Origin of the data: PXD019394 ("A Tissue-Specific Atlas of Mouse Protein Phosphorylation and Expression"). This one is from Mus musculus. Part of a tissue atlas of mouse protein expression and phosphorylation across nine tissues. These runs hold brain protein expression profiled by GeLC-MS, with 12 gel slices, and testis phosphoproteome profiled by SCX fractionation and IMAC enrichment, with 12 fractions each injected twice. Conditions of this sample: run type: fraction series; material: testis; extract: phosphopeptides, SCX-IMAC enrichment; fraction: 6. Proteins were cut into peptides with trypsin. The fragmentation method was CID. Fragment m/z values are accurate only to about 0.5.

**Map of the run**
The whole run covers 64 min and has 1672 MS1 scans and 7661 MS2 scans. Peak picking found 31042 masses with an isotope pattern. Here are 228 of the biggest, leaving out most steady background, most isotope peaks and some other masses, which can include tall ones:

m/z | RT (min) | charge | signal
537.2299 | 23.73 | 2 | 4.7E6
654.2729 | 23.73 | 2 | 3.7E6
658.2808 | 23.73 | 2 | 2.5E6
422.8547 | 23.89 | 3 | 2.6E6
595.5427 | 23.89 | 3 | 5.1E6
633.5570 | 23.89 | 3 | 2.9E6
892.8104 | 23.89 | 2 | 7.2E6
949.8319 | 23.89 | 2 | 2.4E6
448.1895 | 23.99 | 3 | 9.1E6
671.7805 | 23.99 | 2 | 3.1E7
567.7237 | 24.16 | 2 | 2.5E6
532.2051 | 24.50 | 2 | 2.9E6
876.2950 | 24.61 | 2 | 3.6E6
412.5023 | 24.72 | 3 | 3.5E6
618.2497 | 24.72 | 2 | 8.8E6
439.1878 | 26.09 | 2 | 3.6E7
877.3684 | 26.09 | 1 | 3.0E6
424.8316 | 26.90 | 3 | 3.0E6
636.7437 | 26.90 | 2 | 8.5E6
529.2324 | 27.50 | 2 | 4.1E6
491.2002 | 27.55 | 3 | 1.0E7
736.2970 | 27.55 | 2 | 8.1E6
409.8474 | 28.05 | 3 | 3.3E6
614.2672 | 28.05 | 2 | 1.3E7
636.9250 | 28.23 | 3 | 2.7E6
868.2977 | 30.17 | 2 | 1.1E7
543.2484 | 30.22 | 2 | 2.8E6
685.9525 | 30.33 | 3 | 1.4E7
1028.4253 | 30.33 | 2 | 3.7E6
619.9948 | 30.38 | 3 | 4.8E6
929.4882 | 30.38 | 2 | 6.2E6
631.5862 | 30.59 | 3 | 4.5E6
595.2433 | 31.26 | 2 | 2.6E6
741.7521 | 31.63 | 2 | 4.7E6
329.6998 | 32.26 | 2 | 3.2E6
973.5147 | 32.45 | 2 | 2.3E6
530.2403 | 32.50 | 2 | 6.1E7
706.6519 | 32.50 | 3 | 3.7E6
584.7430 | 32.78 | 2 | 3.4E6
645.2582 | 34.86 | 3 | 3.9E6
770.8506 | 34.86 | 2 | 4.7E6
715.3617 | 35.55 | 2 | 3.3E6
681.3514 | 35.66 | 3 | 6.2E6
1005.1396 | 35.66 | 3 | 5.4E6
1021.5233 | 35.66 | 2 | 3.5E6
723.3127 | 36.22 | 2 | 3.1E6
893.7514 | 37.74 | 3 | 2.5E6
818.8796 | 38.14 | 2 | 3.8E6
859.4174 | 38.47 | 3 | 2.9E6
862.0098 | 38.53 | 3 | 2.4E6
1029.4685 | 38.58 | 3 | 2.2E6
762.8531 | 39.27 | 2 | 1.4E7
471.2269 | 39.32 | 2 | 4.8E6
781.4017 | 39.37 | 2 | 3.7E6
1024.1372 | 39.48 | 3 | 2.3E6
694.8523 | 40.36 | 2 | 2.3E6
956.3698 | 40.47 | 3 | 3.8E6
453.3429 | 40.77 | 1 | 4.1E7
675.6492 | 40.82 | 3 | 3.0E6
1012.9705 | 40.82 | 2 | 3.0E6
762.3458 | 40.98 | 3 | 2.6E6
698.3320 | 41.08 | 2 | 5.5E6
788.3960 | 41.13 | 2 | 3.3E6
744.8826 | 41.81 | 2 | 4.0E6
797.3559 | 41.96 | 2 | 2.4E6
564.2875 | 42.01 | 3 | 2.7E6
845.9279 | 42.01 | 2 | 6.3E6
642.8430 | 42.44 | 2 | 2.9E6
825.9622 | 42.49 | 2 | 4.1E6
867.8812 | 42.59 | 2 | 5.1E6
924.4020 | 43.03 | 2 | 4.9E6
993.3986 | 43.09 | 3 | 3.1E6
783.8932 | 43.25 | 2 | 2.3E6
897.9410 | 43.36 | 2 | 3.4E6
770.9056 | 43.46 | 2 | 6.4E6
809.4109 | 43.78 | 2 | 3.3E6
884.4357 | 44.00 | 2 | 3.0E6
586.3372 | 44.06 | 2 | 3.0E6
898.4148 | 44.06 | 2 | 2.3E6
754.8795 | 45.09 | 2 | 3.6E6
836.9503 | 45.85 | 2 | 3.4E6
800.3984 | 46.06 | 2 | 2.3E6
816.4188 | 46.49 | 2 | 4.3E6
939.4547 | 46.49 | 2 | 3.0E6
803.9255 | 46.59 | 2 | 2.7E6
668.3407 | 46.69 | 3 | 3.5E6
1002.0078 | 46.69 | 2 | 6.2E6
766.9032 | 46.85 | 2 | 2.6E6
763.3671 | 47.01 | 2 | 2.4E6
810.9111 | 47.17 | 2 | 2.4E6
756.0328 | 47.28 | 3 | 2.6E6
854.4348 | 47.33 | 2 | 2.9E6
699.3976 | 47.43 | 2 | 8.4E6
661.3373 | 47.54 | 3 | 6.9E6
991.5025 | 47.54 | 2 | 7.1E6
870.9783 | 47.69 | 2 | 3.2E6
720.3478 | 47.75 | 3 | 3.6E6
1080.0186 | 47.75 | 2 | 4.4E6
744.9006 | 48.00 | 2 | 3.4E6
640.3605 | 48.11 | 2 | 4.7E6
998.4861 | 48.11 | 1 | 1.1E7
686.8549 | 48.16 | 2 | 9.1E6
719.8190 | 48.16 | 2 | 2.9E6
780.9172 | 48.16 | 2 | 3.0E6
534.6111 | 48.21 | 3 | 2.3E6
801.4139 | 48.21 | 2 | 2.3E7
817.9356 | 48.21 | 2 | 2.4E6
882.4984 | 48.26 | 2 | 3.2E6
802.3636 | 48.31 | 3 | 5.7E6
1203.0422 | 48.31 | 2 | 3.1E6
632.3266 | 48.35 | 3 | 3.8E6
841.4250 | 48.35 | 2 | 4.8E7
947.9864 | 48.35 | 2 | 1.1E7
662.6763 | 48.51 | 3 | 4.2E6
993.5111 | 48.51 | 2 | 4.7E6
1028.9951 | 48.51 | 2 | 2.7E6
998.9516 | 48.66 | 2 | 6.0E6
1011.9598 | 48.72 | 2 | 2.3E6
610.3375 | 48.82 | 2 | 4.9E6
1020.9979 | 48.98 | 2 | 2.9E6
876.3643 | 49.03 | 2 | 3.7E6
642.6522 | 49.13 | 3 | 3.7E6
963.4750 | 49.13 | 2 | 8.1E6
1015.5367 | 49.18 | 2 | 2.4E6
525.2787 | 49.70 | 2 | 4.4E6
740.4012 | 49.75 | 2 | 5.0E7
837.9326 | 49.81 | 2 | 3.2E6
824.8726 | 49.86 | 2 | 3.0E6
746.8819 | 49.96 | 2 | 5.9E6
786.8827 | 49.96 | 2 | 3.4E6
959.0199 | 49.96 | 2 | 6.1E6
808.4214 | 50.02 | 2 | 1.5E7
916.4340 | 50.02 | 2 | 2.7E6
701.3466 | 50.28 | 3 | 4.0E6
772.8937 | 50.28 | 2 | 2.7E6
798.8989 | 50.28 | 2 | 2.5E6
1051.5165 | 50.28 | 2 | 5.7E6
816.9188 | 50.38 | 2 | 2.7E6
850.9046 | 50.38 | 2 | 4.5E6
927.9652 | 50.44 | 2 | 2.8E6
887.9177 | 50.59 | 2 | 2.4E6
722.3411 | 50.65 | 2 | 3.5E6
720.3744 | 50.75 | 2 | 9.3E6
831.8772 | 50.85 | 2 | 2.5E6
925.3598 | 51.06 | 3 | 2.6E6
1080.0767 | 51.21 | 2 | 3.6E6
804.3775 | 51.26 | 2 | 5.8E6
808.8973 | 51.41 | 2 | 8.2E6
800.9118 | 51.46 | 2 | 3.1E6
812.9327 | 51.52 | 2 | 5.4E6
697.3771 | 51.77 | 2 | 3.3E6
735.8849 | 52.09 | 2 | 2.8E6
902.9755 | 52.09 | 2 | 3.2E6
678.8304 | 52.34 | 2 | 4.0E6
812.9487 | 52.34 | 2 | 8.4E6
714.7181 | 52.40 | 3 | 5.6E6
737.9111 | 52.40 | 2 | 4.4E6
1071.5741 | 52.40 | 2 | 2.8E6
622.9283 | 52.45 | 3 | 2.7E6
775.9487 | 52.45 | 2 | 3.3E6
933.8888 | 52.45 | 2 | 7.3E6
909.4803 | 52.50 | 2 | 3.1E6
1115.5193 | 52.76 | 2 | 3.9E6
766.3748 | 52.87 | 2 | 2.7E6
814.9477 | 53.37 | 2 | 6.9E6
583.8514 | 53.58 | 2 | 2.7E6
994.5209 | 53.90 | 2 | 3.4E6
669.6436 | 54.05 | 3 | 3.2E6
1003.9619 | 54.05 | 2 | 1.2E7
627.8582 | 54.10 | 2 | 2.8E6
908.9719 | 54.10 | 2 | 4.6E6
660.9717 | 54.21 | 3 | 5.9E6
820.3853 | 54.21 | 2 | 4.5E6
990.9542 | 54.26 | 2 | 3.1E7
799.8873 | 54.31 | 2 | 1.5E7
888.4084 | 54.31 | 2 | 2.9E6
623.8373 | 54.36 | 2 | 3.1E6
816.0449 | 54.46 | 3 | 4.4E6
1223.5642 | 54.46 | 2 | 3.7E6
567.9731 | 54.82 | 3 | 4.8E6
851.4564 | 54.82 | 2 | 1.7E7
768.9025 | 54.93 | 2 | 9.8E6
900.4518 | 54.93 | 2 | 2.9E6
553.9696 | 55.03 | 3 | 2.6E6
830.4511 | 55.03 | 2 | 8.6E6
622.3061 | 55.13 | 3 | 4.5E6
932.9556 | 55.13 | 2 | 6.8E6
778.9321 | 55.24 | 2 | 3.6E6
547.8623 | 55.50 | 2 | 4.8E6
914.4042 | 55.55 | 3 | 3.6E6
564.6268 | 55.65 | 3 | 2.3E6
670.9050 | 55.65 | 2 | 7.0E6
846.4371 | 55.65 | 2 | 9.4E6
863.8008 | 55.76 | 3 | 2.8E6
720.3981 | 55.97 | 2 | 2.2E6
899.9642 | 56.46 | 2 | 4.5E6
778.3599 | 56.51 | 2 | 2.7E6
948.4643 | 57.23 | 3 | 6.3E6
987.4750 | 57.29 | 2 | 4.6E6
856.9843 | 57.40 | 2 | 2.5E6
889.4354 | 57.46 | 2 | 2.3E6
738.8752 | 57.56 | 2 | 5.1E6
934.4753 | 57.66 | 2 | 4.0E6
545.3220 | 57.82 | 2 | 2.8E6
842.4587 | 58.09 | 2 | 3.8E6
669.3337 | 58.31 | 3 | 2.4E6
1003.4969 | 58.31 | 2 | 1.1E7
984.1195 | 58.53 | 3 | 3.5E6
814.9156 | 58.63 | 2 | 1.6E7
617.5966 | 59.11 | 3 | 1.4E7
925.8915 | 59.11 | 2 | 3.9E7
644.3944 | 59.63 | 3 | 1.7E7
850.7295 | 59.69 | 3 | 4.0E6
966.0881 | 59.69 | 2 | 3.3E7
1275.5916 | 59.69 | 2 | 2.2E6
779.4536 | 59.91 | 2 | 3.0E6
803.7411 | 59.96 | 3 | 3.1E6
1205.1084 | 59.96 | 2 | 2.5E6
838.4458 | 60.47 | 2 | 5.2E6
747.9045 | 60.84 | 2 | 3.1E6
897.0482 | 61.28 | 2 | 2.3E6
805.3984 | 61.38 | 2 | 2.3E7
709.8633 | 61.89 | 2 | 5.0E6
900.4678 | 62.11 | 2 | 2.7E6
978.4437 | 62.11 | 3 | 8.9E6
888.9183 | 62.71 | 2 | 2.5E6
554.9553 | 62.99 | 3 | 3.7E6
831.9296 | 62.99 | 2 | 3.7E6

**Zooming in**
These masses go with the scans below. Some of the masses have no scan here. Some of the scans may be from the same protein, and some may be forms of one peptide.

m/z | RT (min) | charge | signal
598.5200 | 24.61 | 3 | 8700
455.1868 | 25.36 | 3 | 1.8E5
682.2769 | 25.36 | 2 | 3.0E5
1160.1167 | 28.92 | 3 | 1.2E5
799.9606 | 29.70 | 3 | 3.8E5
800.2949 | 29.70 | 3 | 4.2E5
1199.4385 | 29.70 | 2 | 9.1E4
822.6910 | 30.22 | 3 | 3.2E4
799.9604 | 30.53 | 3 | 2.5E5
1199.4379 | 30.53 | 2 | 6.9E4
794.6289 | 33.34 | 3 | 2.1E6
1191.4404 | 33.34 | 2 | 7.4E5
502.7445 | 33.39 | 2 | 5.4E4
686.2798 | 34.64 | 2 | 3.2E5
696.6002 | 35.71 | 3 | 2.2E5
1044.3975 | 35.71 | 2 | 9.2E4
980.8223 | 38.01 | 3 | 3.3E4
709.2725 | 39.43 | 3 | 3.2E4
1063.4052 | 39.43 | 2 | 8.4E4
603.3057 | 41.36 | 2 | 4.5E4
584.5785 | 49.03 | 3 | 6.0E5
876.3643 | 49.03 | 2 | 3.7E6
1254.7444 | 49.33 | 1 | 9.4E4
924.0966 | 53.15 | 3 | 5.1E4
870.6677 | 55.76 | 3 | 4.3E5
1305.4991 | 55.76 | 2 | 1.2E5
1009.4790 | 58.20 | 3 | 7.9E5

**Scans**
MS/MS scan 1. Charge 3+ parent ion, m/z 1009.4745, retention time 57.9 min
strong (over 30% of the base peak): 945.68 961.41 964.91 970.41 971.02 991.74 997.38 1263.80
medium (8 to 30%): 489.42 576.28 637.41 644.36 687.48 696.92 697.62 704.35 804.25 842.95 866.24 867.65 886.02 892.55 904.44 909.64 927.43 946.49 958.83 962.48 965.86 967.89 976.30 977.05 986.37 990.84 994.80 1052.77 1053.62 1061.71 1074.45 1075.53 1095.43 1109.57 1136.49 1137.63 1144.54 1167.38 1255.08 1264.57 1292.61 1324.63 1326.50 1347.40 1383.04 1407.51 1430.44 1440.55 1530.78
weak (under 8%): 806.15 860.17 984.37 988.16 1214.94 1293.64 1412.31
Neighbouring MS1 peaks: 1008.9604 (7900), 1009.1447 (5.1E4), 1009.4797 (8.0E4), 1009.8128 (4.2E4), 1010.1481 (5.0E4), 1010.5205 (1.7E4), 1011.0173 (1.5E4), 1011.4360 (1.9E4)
Labelled peaks:
- 576.28: y5+
- 704.35: y6+
- 842.95: y25+++
- 860.17: y16-NH3++
- 867.65: b18++
- 904.44: y8+
- 927.43: b20-H3PO4++ or y27+++
- 945.68: y18++
- 961.41: y9+
- 962.48: y9+ 13C
- 976.30: b20++
- 984.37: b21-H3PO4++
- 1061.71: b22++
- 1074.45: y10+
- 1075.53: y10+ 13C
- 1109.57: y21++
- 1136.49: b12+
- 1137.63: b12+ 13C
- 1214.94: y24++
- 1263.80: y25++
- 1292.61: y12+
- 1293.64: y12+ 13C
- 1326.50: b27++
- 1347.40: y26++
- 1383.04: b28++
Interpretation: TGSSS(ph)PPGGLSKPGSQLDSMLGSLQSDLNK with an M+1 precursor
Probability: 55%
Lower-ranked matches: TGS(ph)SSPPGGLSKPGSQLDSMLGSLQSDLNK with an M+1 precursor, probability 20%; T(ph)GSSSPPGGLSKPGSQLDSMLGSLQSDLNK with an M+1 precursor, probability 10%; TGSS(ph)SPPGGLSKPGSQLDSMLGSLQSDLNK with an M+1 precursor, probability 10%
Localization is not certain.

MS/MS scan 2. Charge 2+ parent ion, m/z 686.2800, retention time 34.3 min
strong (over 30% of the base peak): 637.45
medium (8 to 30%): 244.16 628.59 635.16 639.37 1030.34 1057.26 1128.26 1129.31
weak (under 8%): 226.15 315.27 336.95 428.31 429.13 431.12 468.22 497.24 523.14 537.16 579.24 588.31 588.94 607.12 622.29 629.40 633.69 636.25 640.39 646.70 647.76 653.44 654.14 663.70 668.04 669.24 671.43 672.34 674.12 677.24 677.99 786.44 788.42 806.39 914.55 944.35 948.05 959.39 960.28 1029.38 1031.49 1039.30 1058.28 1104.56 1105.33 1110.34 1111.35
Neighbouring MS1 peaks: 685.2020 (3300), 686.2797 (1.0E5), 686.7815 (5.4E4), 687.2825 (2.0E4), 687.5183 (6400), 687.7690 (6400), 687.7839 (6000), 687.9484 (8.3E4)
Labelled peaks:
- 244.16: y2+
- 315.27: y3+
- 428.31: y4+
- 468.22: b4-H3PO4+
- 635.16: b5-H3PO4+
- 636.25: b5-H3PO4+ 13C
- 637.45: precursor-H3PO4++
- 639.37: y6+
- 640.39: y6+ 13C
- 806.39: y7+
- 959.39: b8-H3PO4+
- 960.28: b8-H3PO4+ 13C
- 1030.34: b9-H3PO4+
- 1031.49: b9-H3PO4+ 13C
- 1057.26: b8+
- 1058.28: b8+ 13C
- 1110.34: b9-H2O+
- 1128.26: b9+
- 1129.31: b9+ 13C
Interpretation: (pyro)-QRS(ph)MS(ph)PNLAPK
Probability: 99%

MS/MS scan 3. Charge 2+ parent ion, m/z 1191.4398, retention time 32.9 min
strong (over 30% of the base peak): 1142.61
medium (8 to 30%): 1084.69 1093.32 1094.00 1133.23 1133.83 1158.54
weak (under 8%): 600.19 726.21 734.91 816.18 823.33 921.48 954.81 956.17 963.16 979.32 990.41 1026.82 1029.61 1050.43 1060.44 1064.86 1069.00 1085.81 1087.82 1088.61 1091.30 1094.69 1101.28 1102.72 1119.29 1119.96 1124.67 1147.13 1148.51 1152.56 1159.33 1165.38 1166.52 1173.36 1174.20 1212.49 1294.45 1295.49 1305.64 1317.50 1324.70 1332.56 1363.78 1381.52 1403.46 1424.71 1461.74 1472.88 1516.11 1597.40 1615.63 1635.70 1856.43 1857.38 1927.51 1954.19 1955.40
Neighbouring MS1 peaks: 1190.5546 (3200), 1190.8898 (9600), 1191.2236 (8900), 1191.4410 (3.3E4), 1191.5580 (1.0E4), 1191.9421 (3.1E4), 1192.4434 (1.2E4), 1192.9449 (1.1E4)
Labelled peaks:
- 823.33: y9-H3PO4+
- 921.48: y9+
- 979.32: b9+
- 990.41: y10-H3PO4+
- 1050.43: b10+
- 1142.61: precursor-H3PO4++
- 1165.38: b11+
- 1166.52: b11+ 13C
- 1294.45: b12+
- 1295.49: b12+ 13C
- 1305.64: y13-H3PO4+
- 1332.56: y12+
- 1403.46: y13+
- 1615.63: b15+
- 1856.43: b18-H3PO4+
- 1857.38: b18-H3PO4+ 13C
- 1927.51: b19-H3PO4+
Interpretation: SGSEDEMKDADES(ph)PGS(ph)GDAPLK
Probability: 99%

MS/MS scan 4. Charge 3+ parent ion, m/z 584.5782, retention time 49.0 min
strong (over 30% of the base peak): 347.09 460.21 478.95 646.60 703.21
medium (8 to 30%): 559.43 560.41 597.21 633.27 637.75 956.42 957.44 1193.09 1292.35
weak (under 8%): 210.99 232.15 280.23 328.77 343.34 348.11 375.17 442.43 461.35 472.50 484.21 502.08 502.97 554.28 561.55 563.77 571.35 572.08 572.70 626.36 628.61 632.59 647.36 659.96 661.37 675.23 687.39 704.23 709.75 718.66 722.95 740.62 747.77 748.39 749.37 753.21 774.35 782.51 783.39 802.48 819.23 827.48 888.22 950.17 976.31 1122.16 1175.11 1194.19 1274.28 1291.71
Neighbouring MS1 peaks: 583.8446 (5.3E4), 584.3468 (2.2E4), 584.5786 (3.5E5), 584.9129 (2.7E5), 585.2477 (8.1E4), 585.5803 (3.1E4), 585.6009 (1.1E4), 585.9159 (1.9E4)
Labelled peaks:
- 232.15: y2+
- 280.23: y5++
- 347.09: y3+
- 460.21: y4+
- 461.35: y4+ 13C
- 484.21: b5-H2O+
- 502.08: b5+
- 559.43: y5+
- 597.21: b12++
- 633.27: b6+
- 637.75: b13-H2O++
- 646.60: b13++
- 661.37: y13++
- 687.39: y7+
- 703.21: b14++
- 748.39: b7+
- 783.39: y15++
- 802.48: y8+
- 819.23: b8+
- 950.17: b9+
- 1193.09: b12+
- 1194.19: b12+ 13C
- 1292.35: b13+
Interpretation: DAEDAMDAMDGAVLDGR
Probability: 99%

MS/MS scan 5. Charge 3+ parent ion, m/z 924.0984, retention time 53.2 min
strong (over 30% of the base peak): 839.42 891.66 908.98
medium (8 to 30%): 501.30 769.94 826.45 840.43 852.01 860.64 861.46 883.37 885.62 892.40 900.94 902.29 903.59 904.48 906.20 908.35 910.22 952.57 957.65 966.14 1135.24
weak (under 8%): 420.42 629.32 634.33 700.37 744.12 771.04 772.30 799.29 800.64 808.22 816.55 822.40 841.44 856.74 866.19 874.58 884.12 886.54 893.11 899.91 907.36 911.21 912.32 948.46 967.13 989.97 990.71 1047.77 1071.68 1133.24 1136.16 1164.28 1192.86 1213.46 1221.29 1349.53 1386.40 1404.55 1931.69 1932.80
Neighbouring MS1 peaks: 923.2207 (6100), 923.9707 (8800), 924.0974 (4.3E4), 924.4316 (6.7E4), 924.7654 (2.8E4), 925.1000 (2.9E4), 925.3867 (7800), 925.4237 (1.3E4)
Labelled peaks:
- 420.42: y8++
- 501.30: y5+
- 629.32: y6+
- 634.33: y12++
- 769.94: y14++
- 822.40: y8-NH3+
- 826.45: y15++
- 839.42: y8+
- 840.43: y8+ 13C
- 883.37: y16++
- 891.66: precursor-H3PO4+++
- 900.94: b15-H2O++
- 908.35: b8-H3PO4+
- 952.57: y9+
- 957.65: b16-H2O++
- 966.14: b17-H3PO4++
- 989.97: y18++
- 1047.77: y19++
- 1071.68: b18++
- 1221.29: b22-H3PO4++
- 1931.69: b16+
- 1932.80: b16+ 13C
Interpretation: SFS(ph)M(ox)QDLTLIRDEDALPLQGPDGR
Probability: 50%
Lower-ranked matches: S(ph)FSM(ox)QDLTLIRDEDALPLQGPDGR, probability 45%
Localization is not certain.

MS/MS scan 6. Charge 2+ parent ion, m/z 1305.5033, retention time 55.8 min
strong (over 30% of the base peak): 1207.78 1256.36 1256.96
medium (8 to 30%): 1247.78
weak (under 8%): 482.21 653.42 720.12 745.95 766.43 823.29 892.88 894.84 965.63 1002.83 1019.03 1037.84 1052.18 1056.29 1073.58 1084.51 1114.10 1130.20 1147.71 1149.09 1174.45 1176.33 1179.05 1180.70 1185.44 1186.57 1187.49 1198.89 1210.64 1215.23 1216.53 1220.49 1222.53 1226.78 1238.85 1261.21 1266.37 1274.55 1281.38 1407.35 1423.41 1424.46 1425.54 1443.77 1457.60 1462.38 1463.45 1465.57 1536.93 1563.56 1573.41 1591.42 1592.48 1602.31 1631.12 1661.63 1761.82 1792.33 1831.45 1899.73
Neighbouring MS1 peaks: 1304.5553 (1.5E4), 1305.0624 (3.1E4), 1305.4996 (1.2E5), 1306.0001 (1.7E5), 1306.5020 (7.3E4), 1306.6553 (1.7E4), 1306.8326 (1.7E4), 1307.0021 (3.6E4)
Labelled peaks:
- 1179.05: b21-H3PO4++
- 1220.49: b11+
- 1256.96: precursor-H3PO4++
- 1407.35: y12-H3PO4+
- 1462.38: b13+
- 1463.45: b13+ 13C
- 1573.41: b14-H2O+
- 1591.42: b14+
- 1592.48: b14+ 13C
Interpretation: AFWMAIGGDRDEIEGLS(ph)S(ph)DDEH
Probability: 99%

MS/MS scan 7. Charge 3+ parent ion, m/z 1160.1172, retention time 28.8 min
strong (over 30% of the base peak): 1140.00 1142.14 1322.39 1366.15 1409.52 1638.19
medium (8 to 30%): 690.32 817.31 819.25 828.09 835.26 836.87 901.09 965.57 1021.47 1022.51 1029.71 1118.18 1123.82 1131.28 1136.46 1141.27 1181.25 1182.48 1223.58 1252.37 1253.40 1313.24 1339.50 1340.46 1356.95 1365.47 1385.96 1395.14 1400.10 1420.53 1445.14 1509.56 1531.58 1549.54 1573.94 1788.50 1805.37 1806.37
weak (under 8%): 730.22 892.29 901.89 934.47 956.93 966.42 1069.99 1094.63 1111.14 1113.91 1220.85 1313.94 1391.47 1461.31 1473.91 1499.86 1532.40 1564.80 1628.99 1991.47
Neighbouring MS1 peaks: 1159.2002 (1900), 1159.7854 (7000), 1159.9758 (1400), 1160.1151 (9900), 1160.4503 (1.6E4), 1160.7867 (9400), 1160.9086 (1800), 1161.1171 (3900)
Labelled peaks:
- 690.32: y7+
- 730.22: b9-H2O+
- 817.31: b10-H2O+
- 819.25: y8+
- 835.26: b10+
- 836.87: y16++
- 901.09: y17++
- 934.47: y9+
- 965.57: y18++
- 1021.47: y10+
- 1022.51: y10+ 13C
- 1029.71: y19++
- 1094.63: y20++
- 1113.91: b22++
- 1181.25: y11+
- 1223.58: y22++
- 1252.37: y12+
- 1253.40: y12+ 13C
- 1322.39: y24++
- 1339.50: y13+
- 1356.95: y25-H2O++
- 1366.15: y25++
- 1385.96: b27-H2O++
- 1395.14: b27++
- 1409.52: y26++
- 1420.53: b15+
- 1445.14: y27++
- 1473.91: b29++
- 1509.56: b30++
- 1531.58: b16-H2O+
- 1532.40: b16-H2O+ 13C
- 1549.54: b16+
- 1564.80: b31-H2O++
- 1573.94: b31++
- 1628.99: b32-H2O++
- 1638.19: b32++
Interpretation: EGGGDSSASSPTEEEQ(deam)EQGEM(ox)SAC(cam)SDEGTAQEGK
Probability: 75%
Lower-ranked matches: EGGGDSSASSPTEEEQEQ(deam)GEM(ox)SAC(cam)SDEGTAQEGK, probability 10%; other, probability 15%
Localization is not certain.

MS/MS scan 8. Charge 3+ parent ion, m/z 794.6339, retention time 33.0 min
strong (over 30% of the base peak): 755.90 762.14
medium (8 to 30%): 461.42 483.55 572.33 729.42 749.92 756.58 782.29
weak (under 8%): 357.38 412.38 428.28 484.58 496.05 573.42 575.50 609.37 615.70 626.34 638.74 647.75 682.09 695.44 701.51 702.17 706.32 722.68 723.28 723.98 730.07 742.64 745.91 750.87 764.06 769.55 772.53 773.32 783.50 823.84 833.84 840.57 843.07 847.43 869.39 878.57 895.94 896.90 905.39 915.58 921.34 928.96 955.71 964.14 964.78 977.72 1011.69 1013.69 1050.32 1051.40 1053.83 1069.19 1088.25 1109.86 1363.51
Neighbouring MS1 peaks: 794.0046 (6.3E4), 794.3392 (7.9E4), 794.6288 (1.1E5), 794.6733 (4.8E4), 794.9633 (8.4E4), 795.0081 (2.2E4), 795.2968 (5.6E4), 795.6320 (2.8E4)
Labelled peaks:
- 357.38: y3+
- 412.38: y9-H3PO4++
- 428.28: y4+
- 461.42: y9++
- 609.37: y11++
- 647.75: b12++
- 762.14: precursor-H3PO4+++
- 823.84: y15++
- 840.57: y16-H3PO4++
- 843.07: b16-H3PO4++
- 921.34: y9+
- 928.96: b18-H3PO4++
- 1050.32: b10+
- 1051.40: b10+ 13C
- 1363.51: b13-H3PO4+
Interpretation: SGSEDEMKDADES(ph)PGS(ph)GDAPLK
Probability: 90%

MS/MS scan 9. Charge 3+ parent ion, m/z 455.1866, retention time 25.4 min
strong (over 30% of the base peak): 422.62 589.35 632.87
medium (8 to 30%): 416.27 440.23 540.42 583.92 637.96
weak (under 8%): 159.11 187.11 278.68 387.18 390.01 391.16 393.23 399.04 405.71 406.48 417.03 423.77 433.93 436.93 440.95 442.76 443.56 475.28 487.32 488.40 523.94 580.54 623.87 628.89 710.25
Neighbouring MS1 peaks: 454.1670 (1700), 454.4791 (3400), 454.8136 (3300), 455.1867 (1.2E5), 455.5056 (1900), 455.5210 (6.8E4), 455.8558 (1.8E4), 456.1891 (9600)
Labelled peaks:
- 187.11: b2+
- 393.23: y9+++
- 416.27: y10-H2O+++
- 422.62: precursor-H3PO4+++
- 440.23: y7++
- 487.32: y4+
- 488.40: y4+ 13C
- 523.94: y8++
- 540.42: y9-H3PO4++
- 583.92: y10-H3PO4++
- 589.35: y9++
- 623.87: y10-H2O++
- 632.87: y10++
Interpretation: VSMS(ph)PKS(ph)PQSR
Probability: 95%

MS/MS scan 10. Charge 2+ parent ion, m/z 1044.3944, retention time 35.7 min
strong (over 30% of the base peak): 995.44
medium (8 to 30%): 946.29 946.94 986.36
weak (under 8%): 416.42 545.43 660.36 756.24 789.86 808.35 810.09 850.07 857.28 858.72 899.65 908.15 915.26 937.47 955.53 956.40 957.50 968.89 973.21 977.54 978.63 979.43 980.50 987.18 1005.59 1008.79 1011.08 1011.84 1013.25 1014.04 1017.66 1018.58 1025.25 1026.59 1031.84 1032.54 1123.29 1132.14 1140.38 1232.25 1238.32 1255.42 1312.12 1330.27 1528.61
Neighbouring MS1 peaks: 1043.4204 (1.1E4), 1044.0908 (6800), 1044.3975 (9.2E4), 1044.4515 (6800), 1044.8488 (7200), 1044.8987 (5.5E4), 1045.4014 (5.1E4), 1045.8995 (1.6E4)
Labelled peaks:
- 660.36: y5+
- 808.35: y13-H3PO4++
- 956.40: y7+
- 995.44: precursor-H3PO4++
- 1140.38: y9-H3PO4+
- 1238.32: y9+
- 1255.42: y10-H3PO4+
- 1528.61: y12-H3PO4+
Interpretation: SSVTSC(cam)LDS(ph)DS(ph)EDELKR
Probability: 98%

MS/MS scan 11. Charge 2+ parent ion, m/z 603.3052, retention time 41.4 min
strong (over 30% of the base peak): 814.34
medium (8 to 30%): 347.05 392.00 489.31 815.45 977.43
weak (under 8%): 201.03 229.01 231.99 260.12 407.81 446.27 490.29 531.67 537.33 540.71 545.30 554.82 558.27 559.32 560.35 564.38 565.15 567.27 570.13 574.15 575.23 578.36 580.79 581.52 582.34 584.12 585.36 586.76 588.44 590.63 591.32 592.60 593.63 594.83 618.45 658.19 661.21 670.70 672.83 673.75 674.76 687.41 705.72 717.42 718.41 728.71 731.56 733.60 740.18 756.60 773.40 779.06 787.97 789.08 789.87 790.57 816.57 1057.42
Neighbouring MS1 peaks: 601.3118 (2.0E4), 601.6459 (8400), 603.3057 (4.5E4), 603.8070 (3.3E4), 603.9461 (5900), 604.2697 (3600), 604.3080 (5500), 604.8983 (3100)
Labelled peaks:
- 201.03: a2+
- 229.01: b2+
- 392.00: b3+
- 407.81: y7++
- 489.31: y4+ or b4+
- 570.13: y5-H2O+
- 588.44: y5+
- 814.34: y7+
- 815.45: y7+ 13C
- 977.43: y8+
Interpretation: DLYPEVNDIK
Probability: 99%

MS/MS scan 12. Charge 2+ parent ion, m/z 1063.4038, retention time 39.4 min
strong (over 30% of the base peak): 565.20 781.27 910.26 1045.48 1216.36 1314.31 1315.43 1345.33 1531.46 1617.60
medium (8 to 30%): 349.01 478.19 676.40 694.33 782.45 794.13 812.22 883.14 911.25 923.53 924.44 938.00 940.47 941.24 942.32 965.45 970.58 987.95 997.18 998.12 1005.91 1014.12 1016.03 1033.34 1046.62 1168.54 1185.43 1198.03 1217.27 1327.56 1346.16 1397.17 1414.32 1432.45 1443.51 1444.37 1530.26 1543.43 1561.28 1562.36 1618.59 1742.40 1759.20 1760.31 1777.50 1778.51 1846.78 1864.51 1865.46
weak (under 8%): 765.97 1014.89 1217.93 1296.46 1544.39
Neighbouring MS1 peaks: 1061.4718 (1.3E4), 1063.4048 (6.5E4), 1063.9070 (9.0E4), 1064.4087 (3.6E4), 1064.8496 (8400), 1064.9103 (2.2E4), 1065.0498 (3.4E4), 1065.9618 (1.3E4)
Labelled peaks:
- 349.01: y3+
- 478.19: y4+
- 565.20: y5+
- 694.33: y6+
- 765.97: y13++
- 781.27: y7+
- 782.45: y7+ 13C
- 794.13: b7-H2O+
- 812.22: b7+
- 910.26: y8+
- 911.25: y8+ 13C
- 940.47: y16++
- 941.24: b8+
- 1185.43: y10+
- 1216.36: b10+
- 1217.27: b10+ 13C
- 1296.46: y11-H2O+
- 1314.31: y11+
- 1315.43: y11+ 13C
- 1345.33: b11+
- 1346.16: b11+ 13C
- 1432.45: b12+
- 1443.51: y12+
- 1444.37: y12+ 13C
- 1543.43: b13-H2O+
- 1617.60: y14+
- 1618.59: y14+ 13C
- 1777.50: b15+
- 1778.51: b15+ 13C
- 1864.51: b16+
- 1865.46: b16+ 13C
Interpretation: MDDFSSEEQFESESESKD
Probability: 99%

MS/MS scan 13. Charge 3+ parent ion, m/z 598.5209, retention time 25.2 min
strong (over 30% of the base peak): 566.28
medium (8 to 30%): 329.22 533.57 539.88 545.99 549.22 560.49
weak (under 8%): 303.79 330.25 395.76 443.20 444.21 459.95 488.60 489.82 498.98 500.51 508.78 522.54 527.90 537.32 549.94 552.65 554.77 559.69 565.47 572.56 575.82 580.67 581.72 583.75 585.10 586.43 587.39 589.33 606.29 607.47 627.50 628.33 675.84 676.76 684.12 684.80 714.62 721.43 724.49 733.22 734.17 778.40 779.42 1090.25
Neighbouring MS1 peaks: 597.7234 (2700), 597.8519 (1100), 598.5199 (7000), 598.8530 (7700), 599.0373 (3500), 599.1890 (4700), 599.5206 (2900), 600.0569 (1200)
Labelled peaks:
- 443.20: b3+
- 444.21: b3+ 13C
- 459.95: y8-H3PO4++
- 508.78: y8++
- 545.99: y10-H3PO4++
- 606.29: b4+
- 627.50: y11-H3PO4++
- 684.80: y12-H3PO4++
Interpretation: S(ph)C(cam)DYGDVS(ph)QC(cam)GETR
Probability: 70%
Lower-ranked matches: S(ph)C(cam)DYGDVSQC(cam)GET(ph)R, probability 20%
Localization is not certain.

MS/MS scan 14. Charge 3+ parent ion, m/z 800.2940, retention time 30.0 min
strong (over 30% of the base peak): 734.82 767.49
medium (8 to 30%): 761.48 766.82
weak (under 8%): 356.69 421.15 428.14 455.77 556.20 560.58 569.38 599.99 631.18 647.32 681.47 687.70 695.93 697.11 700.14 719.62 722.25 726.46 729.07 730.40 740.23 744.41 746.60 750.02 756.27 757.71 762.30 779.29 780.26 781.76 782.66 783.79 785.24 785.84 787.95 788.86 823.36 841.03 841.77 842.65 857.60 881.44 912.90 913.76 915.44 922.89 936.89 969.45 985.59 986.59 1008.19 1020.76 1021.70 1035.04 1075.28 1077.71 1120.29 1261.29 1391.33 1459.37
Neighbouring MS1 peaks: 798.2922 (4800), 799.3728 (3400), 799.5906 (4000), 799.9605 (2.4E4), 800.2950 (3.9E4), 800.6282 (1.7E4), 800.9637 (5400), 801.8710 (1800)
Labelled peaks:
- 428.14: y4+
- 569.38: y11++
- 631.18: b11++
- 730.40: b13-H3PO4++
- 734.82: y15-H3PO4++
- 744.41: y8+
- 767.49: precursor-H3PO4+++
- 783.79: y15++
- 857.60: y16++
- 912.90: y17-H2O++
- 1077.71: b21-H3PO4++
- 1459.37: b13-H3PO4+
Interpretation: S(ph)GSEDEM(ox)KDADES(ph)PGSGDAPLK with an M+1 precursor
Probability: 50%
Lower-ranked matches: SGS(ph)EDEM(ox)KDADES(ph)PGSGDAPLK with an M+1 precursor, probability 45%
Localization is not certain.

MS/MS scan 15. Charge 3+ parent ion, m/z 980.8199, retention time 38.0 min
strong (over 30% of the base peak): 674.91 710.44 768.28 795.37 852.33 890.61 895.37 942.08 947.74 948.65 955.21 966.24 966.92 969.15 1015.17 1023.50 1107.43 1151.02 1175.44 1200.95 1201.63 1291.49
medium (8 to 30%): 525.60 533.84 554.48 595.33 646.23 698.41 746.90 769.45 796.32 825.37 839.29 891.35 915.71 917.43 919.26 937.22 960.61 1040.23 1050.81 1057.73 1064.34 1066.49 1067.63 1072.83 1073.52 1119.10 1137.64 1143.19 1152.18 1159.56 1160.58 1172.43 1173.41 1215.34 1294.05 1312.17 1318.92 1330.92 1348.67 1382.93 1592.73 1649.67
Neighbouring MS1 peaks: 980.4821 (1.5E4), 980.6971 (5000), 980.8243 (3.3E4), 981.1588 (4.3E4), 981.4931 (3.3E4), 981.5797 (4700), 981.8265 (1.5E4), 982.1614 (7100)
Labelled peaks:
- 710.44: b7-H3PO4+
- 795.37: b15-H3PO4++
- 839.29: b8-H3PO4+
- 852.33: b16-H3PO4++
- 917.43: y16++
- 919.26: b8-H2O+
- 937.22: b8+ or y17-H2O++
- 942.08: b17-H2O++
- 1107.43: b10+
- 1382.93: y12+
Interpretation: QQS(ph)EPASELGHSLNENVLKPAQEKVK
Probability: 85%
Lower-ranked matches: other, probability 15%

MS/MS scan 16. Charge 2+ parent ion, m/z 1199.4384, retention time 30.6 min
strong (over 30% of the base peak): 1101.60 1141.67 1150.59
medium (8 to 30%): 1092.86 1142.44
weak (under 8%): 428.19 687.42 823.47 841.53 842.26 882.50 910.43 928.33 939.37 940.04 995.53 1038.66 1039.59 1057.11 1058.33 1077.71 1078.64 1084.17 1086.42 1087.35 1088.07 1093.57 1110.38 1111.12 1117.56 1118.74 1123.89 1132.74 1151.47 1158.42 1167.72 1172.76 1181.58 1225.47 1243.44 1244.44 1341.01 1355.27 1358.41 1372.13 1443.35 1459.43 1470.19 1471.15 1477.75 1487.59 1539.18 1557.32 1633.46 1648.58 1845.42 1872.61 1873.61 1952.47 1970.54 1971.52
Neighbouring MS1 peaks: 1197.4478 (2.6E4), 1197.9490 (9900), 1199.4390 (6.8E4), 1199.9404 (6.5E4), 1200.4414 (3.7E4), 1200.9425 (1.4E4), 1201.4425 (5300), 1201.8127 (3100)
Labelled peaks:
- 428.19: y4+
- 823.47: y9-H2O+
- 841.53: y9+
- 910.43: y10-H2O+
- 928.33: y10+
- 939.37: y18++
- 1057.11: b9-H3PO4+
- 1087.35: y20++
- 1150.59: precursor-H3PO4++
- 1358.41: y14+
- 1459.43: b13-H3PO4+
- 1470.19: b12+
- 1471.15: b12+ 13C
- 1557.32: b13+
- 1872.61: b18-H3PO4+
- 1873.61: b18-H3PO4+ 13C
- 1952.47: b18-H2O+
- 1970.54: b18+
- 1971.52: b18+ 13C
Interpretation: S(ph)GS(ph)EDEM(ox)KDADESPGSGDAPLK
Probability: 98%

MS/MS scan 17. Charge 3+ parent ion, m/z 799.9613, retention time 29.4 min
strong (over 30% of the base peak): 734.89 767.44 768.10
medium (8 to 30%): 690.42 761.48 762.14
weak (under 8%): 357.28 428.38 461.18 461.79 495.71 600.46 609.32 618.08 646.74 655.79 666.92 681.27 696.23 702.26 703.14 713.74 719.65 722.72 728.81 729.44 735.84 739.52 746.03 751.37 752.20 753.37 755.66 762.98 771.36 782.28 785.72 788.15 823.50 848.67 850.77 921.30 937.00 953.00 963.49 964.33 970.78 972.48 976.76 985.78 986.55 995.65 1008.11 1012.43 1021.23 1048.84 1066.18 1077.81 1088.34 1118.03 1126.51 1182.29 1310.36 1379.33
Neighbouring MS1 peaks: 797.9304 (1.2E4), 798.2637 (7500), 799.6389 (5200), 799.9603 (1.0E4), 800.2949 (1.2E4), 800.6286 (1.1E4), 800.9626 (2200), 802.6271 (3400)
Relative to scan 8, the neutral mass is about 15.98 Da heavier. Recurring here: that scan's y3+, y4+, y9+ and y9++. Shifted by that mass, divided by the ion's charge: scan 8's b12++ to 655.79.
Labelled peaks:
- 357.28: y3+
- 428.38: y4+
- 461.18: y9++
- 646.74: b12-H2O++
- 655.79: b12++
- 690.42: b13-H3PO4++
- 702.26: y13++
- 921.30: y9+
- 937.00: b18-H3PO4++
- 972.48: b19-H3PO4++
- 985.78: b18++
- 1077.81: b21-H3PO4++
- 1088.34: y10+
- 1126.51: b21++
Interpretation: SGSEDEM(ox)KDADES(ph)PGS(ph)GDAPLK
Probability: 98%

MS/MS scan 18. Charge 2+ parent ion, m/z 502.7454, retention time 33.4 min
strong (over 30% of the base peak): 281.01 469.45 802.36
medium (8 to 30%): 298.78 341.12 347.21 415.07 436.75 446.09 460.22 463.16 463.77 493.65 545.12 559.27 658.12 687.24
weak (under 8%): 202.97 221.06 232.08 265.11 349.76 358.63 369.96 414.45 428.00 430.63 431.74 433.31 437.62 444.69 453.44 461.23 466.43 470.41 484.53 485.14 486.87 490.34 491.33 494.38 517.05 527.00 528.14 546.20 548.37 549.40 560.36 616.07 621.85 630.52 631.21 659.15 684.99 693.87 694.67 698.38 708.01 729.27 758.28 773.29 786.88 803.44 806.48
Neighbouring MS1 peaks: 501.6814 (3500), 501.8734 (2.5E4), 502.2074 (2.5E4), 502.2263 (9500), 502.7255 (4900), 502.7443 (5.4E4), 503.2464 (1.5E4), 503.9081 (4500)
Against scan 4, this peptide measures about 747.24 Da lighter. Recurring here: scan 4's y2+, y3+, y4+, y5+, y7+ and y8+. Shifted by that mass: scan 4's b9+ to 202.97 (b2+ here), b12+ to 446.09 (b5+ here), b13+ to 545.12 (b6+ here).
Labelled peaks:
- 202.97: b2+
- 232.08: y2+
- 347.21: y3+
- 428.00: b5-H2O+
- 446.09: b5+
- 460.22: y4+
- 461.23: y4+ 13C
- 493.65: precursor-H2O++
- 545.12: b6+
- 546.20: b6+ 13C
- 559.27: y5+
- 560.36: y5+ 13C
- 658.12: b7+
- 659.15: b7+ 13C
- 687.24: y7+
- 773.29: b8+
- 802.36: y8+
- 803.44: y8+ 13C
Interpretation: AMDGAVLDGR
Probability: 99%

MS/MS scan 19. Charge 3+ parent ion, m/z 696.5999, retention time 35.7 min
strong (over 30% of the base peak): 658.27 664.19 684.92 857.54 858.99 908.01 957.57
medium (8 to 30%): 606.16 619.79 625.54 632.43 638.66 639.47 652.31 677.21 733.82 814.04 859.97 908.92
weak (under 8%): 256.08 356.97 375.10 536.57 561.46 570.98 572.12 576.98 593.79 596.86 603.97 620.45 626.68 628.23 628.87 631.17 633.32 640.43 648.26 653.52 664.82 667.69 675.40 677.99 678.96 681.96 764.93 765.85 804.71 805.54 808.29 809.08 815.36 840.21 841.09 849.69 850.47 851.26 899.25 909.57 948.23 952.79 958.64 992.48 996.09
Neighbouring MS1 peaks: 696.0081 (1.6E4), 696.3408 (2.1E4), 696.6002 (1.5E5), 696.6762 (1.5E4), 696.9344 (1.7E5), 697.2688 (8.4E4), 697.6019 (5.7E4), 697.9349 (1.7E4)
Labelled peaks:
- 256.08: b3-H2O+
- 375.10: b4+
- 619.79: y9++
- 628.23: y10-H3PO4++
- 638.66: y15+++
- 664.19: precursor-H3PO4+++
- 677.21: y10++
- 684.92: y11-H3PO4++
- 733.82: y11++
- 764.93: y12-H3PO4++
- 808.29: y13-H3PO4++
- 814.04: y12++
- 850.47: b8+
- 857.54: y13++
- 858.99: y14-H3PO4++
- 908.01: y14++
- 957.57: y15++ or b16++
Interpretation: SSVTSC(cam)LDS(ph)DS(ph)EDELKR
Probability: 99%

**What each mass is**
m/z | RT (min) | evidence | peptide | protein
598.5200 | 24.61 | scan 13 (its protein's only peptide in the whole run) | S(ph)C(cam)DYGDVS(ph)QC(cam)GETR (site uncertain) | Zfp952 (rests on one peptide)
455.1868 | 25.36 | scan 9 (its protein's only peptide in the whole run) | VSMS(ph)PKS(ph)PQSR | Smc1b (rests on one peptide)
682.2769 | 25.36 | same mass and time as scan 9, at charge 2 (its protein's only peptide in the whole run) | VSMS(ph)PKS(ph)PQSR | Smc1b (rests on one peptide)
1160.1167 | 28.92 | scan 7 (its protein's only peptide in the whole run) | EGGGDSSASSPTEEEQ(deam)EQGEM(ox)SAC(cam)SDEGTAQEGK (site uncertain) | Marcksl1 (rests on one peptide)
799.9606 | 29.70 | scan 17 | SGSEDEM(ox)KDADES(ph)PGS(ph)GDAPLK | Clgn
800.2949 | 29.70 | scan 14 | S(ph)GSEDEM(ox)KDADES(ph)PGSGDAPLK with an M+1 precursor (site uncertain) | Clgn
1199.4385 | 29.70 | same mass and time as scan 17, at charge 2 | SGSEDEM(ox)KDADES(ph)PGS(ph)GDAPLK | Clgn
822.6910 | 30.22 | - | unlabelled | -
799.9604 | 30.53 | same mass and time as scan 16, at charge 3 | S(ph)GS(ph)EDEM(ox)KDADESPGSGDAPLK | Clgn
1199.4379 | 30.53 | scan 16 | S(ph)GS(ph)EDEM(ox)KDADESPGSGDAPLK | Clgn
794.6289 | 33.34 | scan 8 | SGSEDEMKDADES(ph)PGS(ph)GDAPLK | Clgn
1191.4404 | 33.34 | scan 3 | SGSEDEMKDADES(ph)PGS(ph)GDAPLK | Clgn
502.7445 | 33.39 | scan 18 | AMDGAVLDGR | Srsf2
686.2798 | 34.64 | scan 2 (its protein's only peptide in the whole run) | (pyro)-QRS(ph)MS(ph)PNLAPK | Pcf11 (rests on one peptide)
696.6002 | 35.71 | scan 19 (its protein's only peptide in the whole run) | SSVTSC(cam)LDS(ph)DS(ph)EDELKR | Usp37 (rests on one peptide)
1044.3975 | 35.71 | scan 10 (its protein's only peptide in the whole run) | SSVTSC(cam)LDS(ph)DS(ph)EDELKR | Usp37 (rests on one peptide)
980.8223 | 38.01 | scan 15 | QQS(ph)EPASELGHSLNENVLKPAQEKVK | -
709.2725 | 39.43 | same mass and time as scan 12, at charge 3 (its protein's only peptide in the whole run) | MDDFSSEEQFESESESKD | Adam2 (rests on one peptide)
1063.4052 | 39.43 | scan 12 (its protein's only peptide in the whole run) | MDDFSSEEQFESESESKD | Adam2 (rests on one peptide)
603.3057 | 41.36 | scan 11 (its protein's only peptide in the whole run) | DLYPEVNDIK | Catsperb (rests on one peptide)
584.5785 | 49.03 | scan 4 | DAEDAMDAMDGAVLDGR | Srsf2
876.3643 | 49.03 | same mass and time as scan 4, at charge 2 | DAEDAMDAMDGAVLDGR | Srsf2
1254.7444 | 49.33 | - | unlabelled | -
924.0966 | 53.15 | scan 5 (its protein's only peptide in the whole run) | SFS(ph)M(ox)QDLTLIRDEDALPLQGPDGR (site uncertain) | Reep2 (rests on one peptide)
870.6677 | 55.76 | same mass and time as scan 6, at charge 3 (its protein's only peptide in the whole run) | AFWMAIGGDRDEIEGLS(ph)S(ph)DDEH | Aagab (rests on one peptide)
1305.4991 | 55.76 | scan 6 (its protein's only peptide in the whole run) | AFWMAIGGDRDEIEGLS(ph)S(ph)DDEH | Aagab (rests on one peptide)
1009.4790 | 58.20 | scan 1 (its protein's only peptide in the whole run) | TGSSS(ph)PPGGLSKPGSQLDSMLGSLQSDLNK with an M+1 precursor (site uncertain) | Pxn (rests on one peptide)

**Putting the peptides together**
- Scans 4 and 18: 2 peptides of Serine/arginine-rich splicing factor 2 (Srsf2, Q62093). These scans cover residues 67-83 of its 221 residues.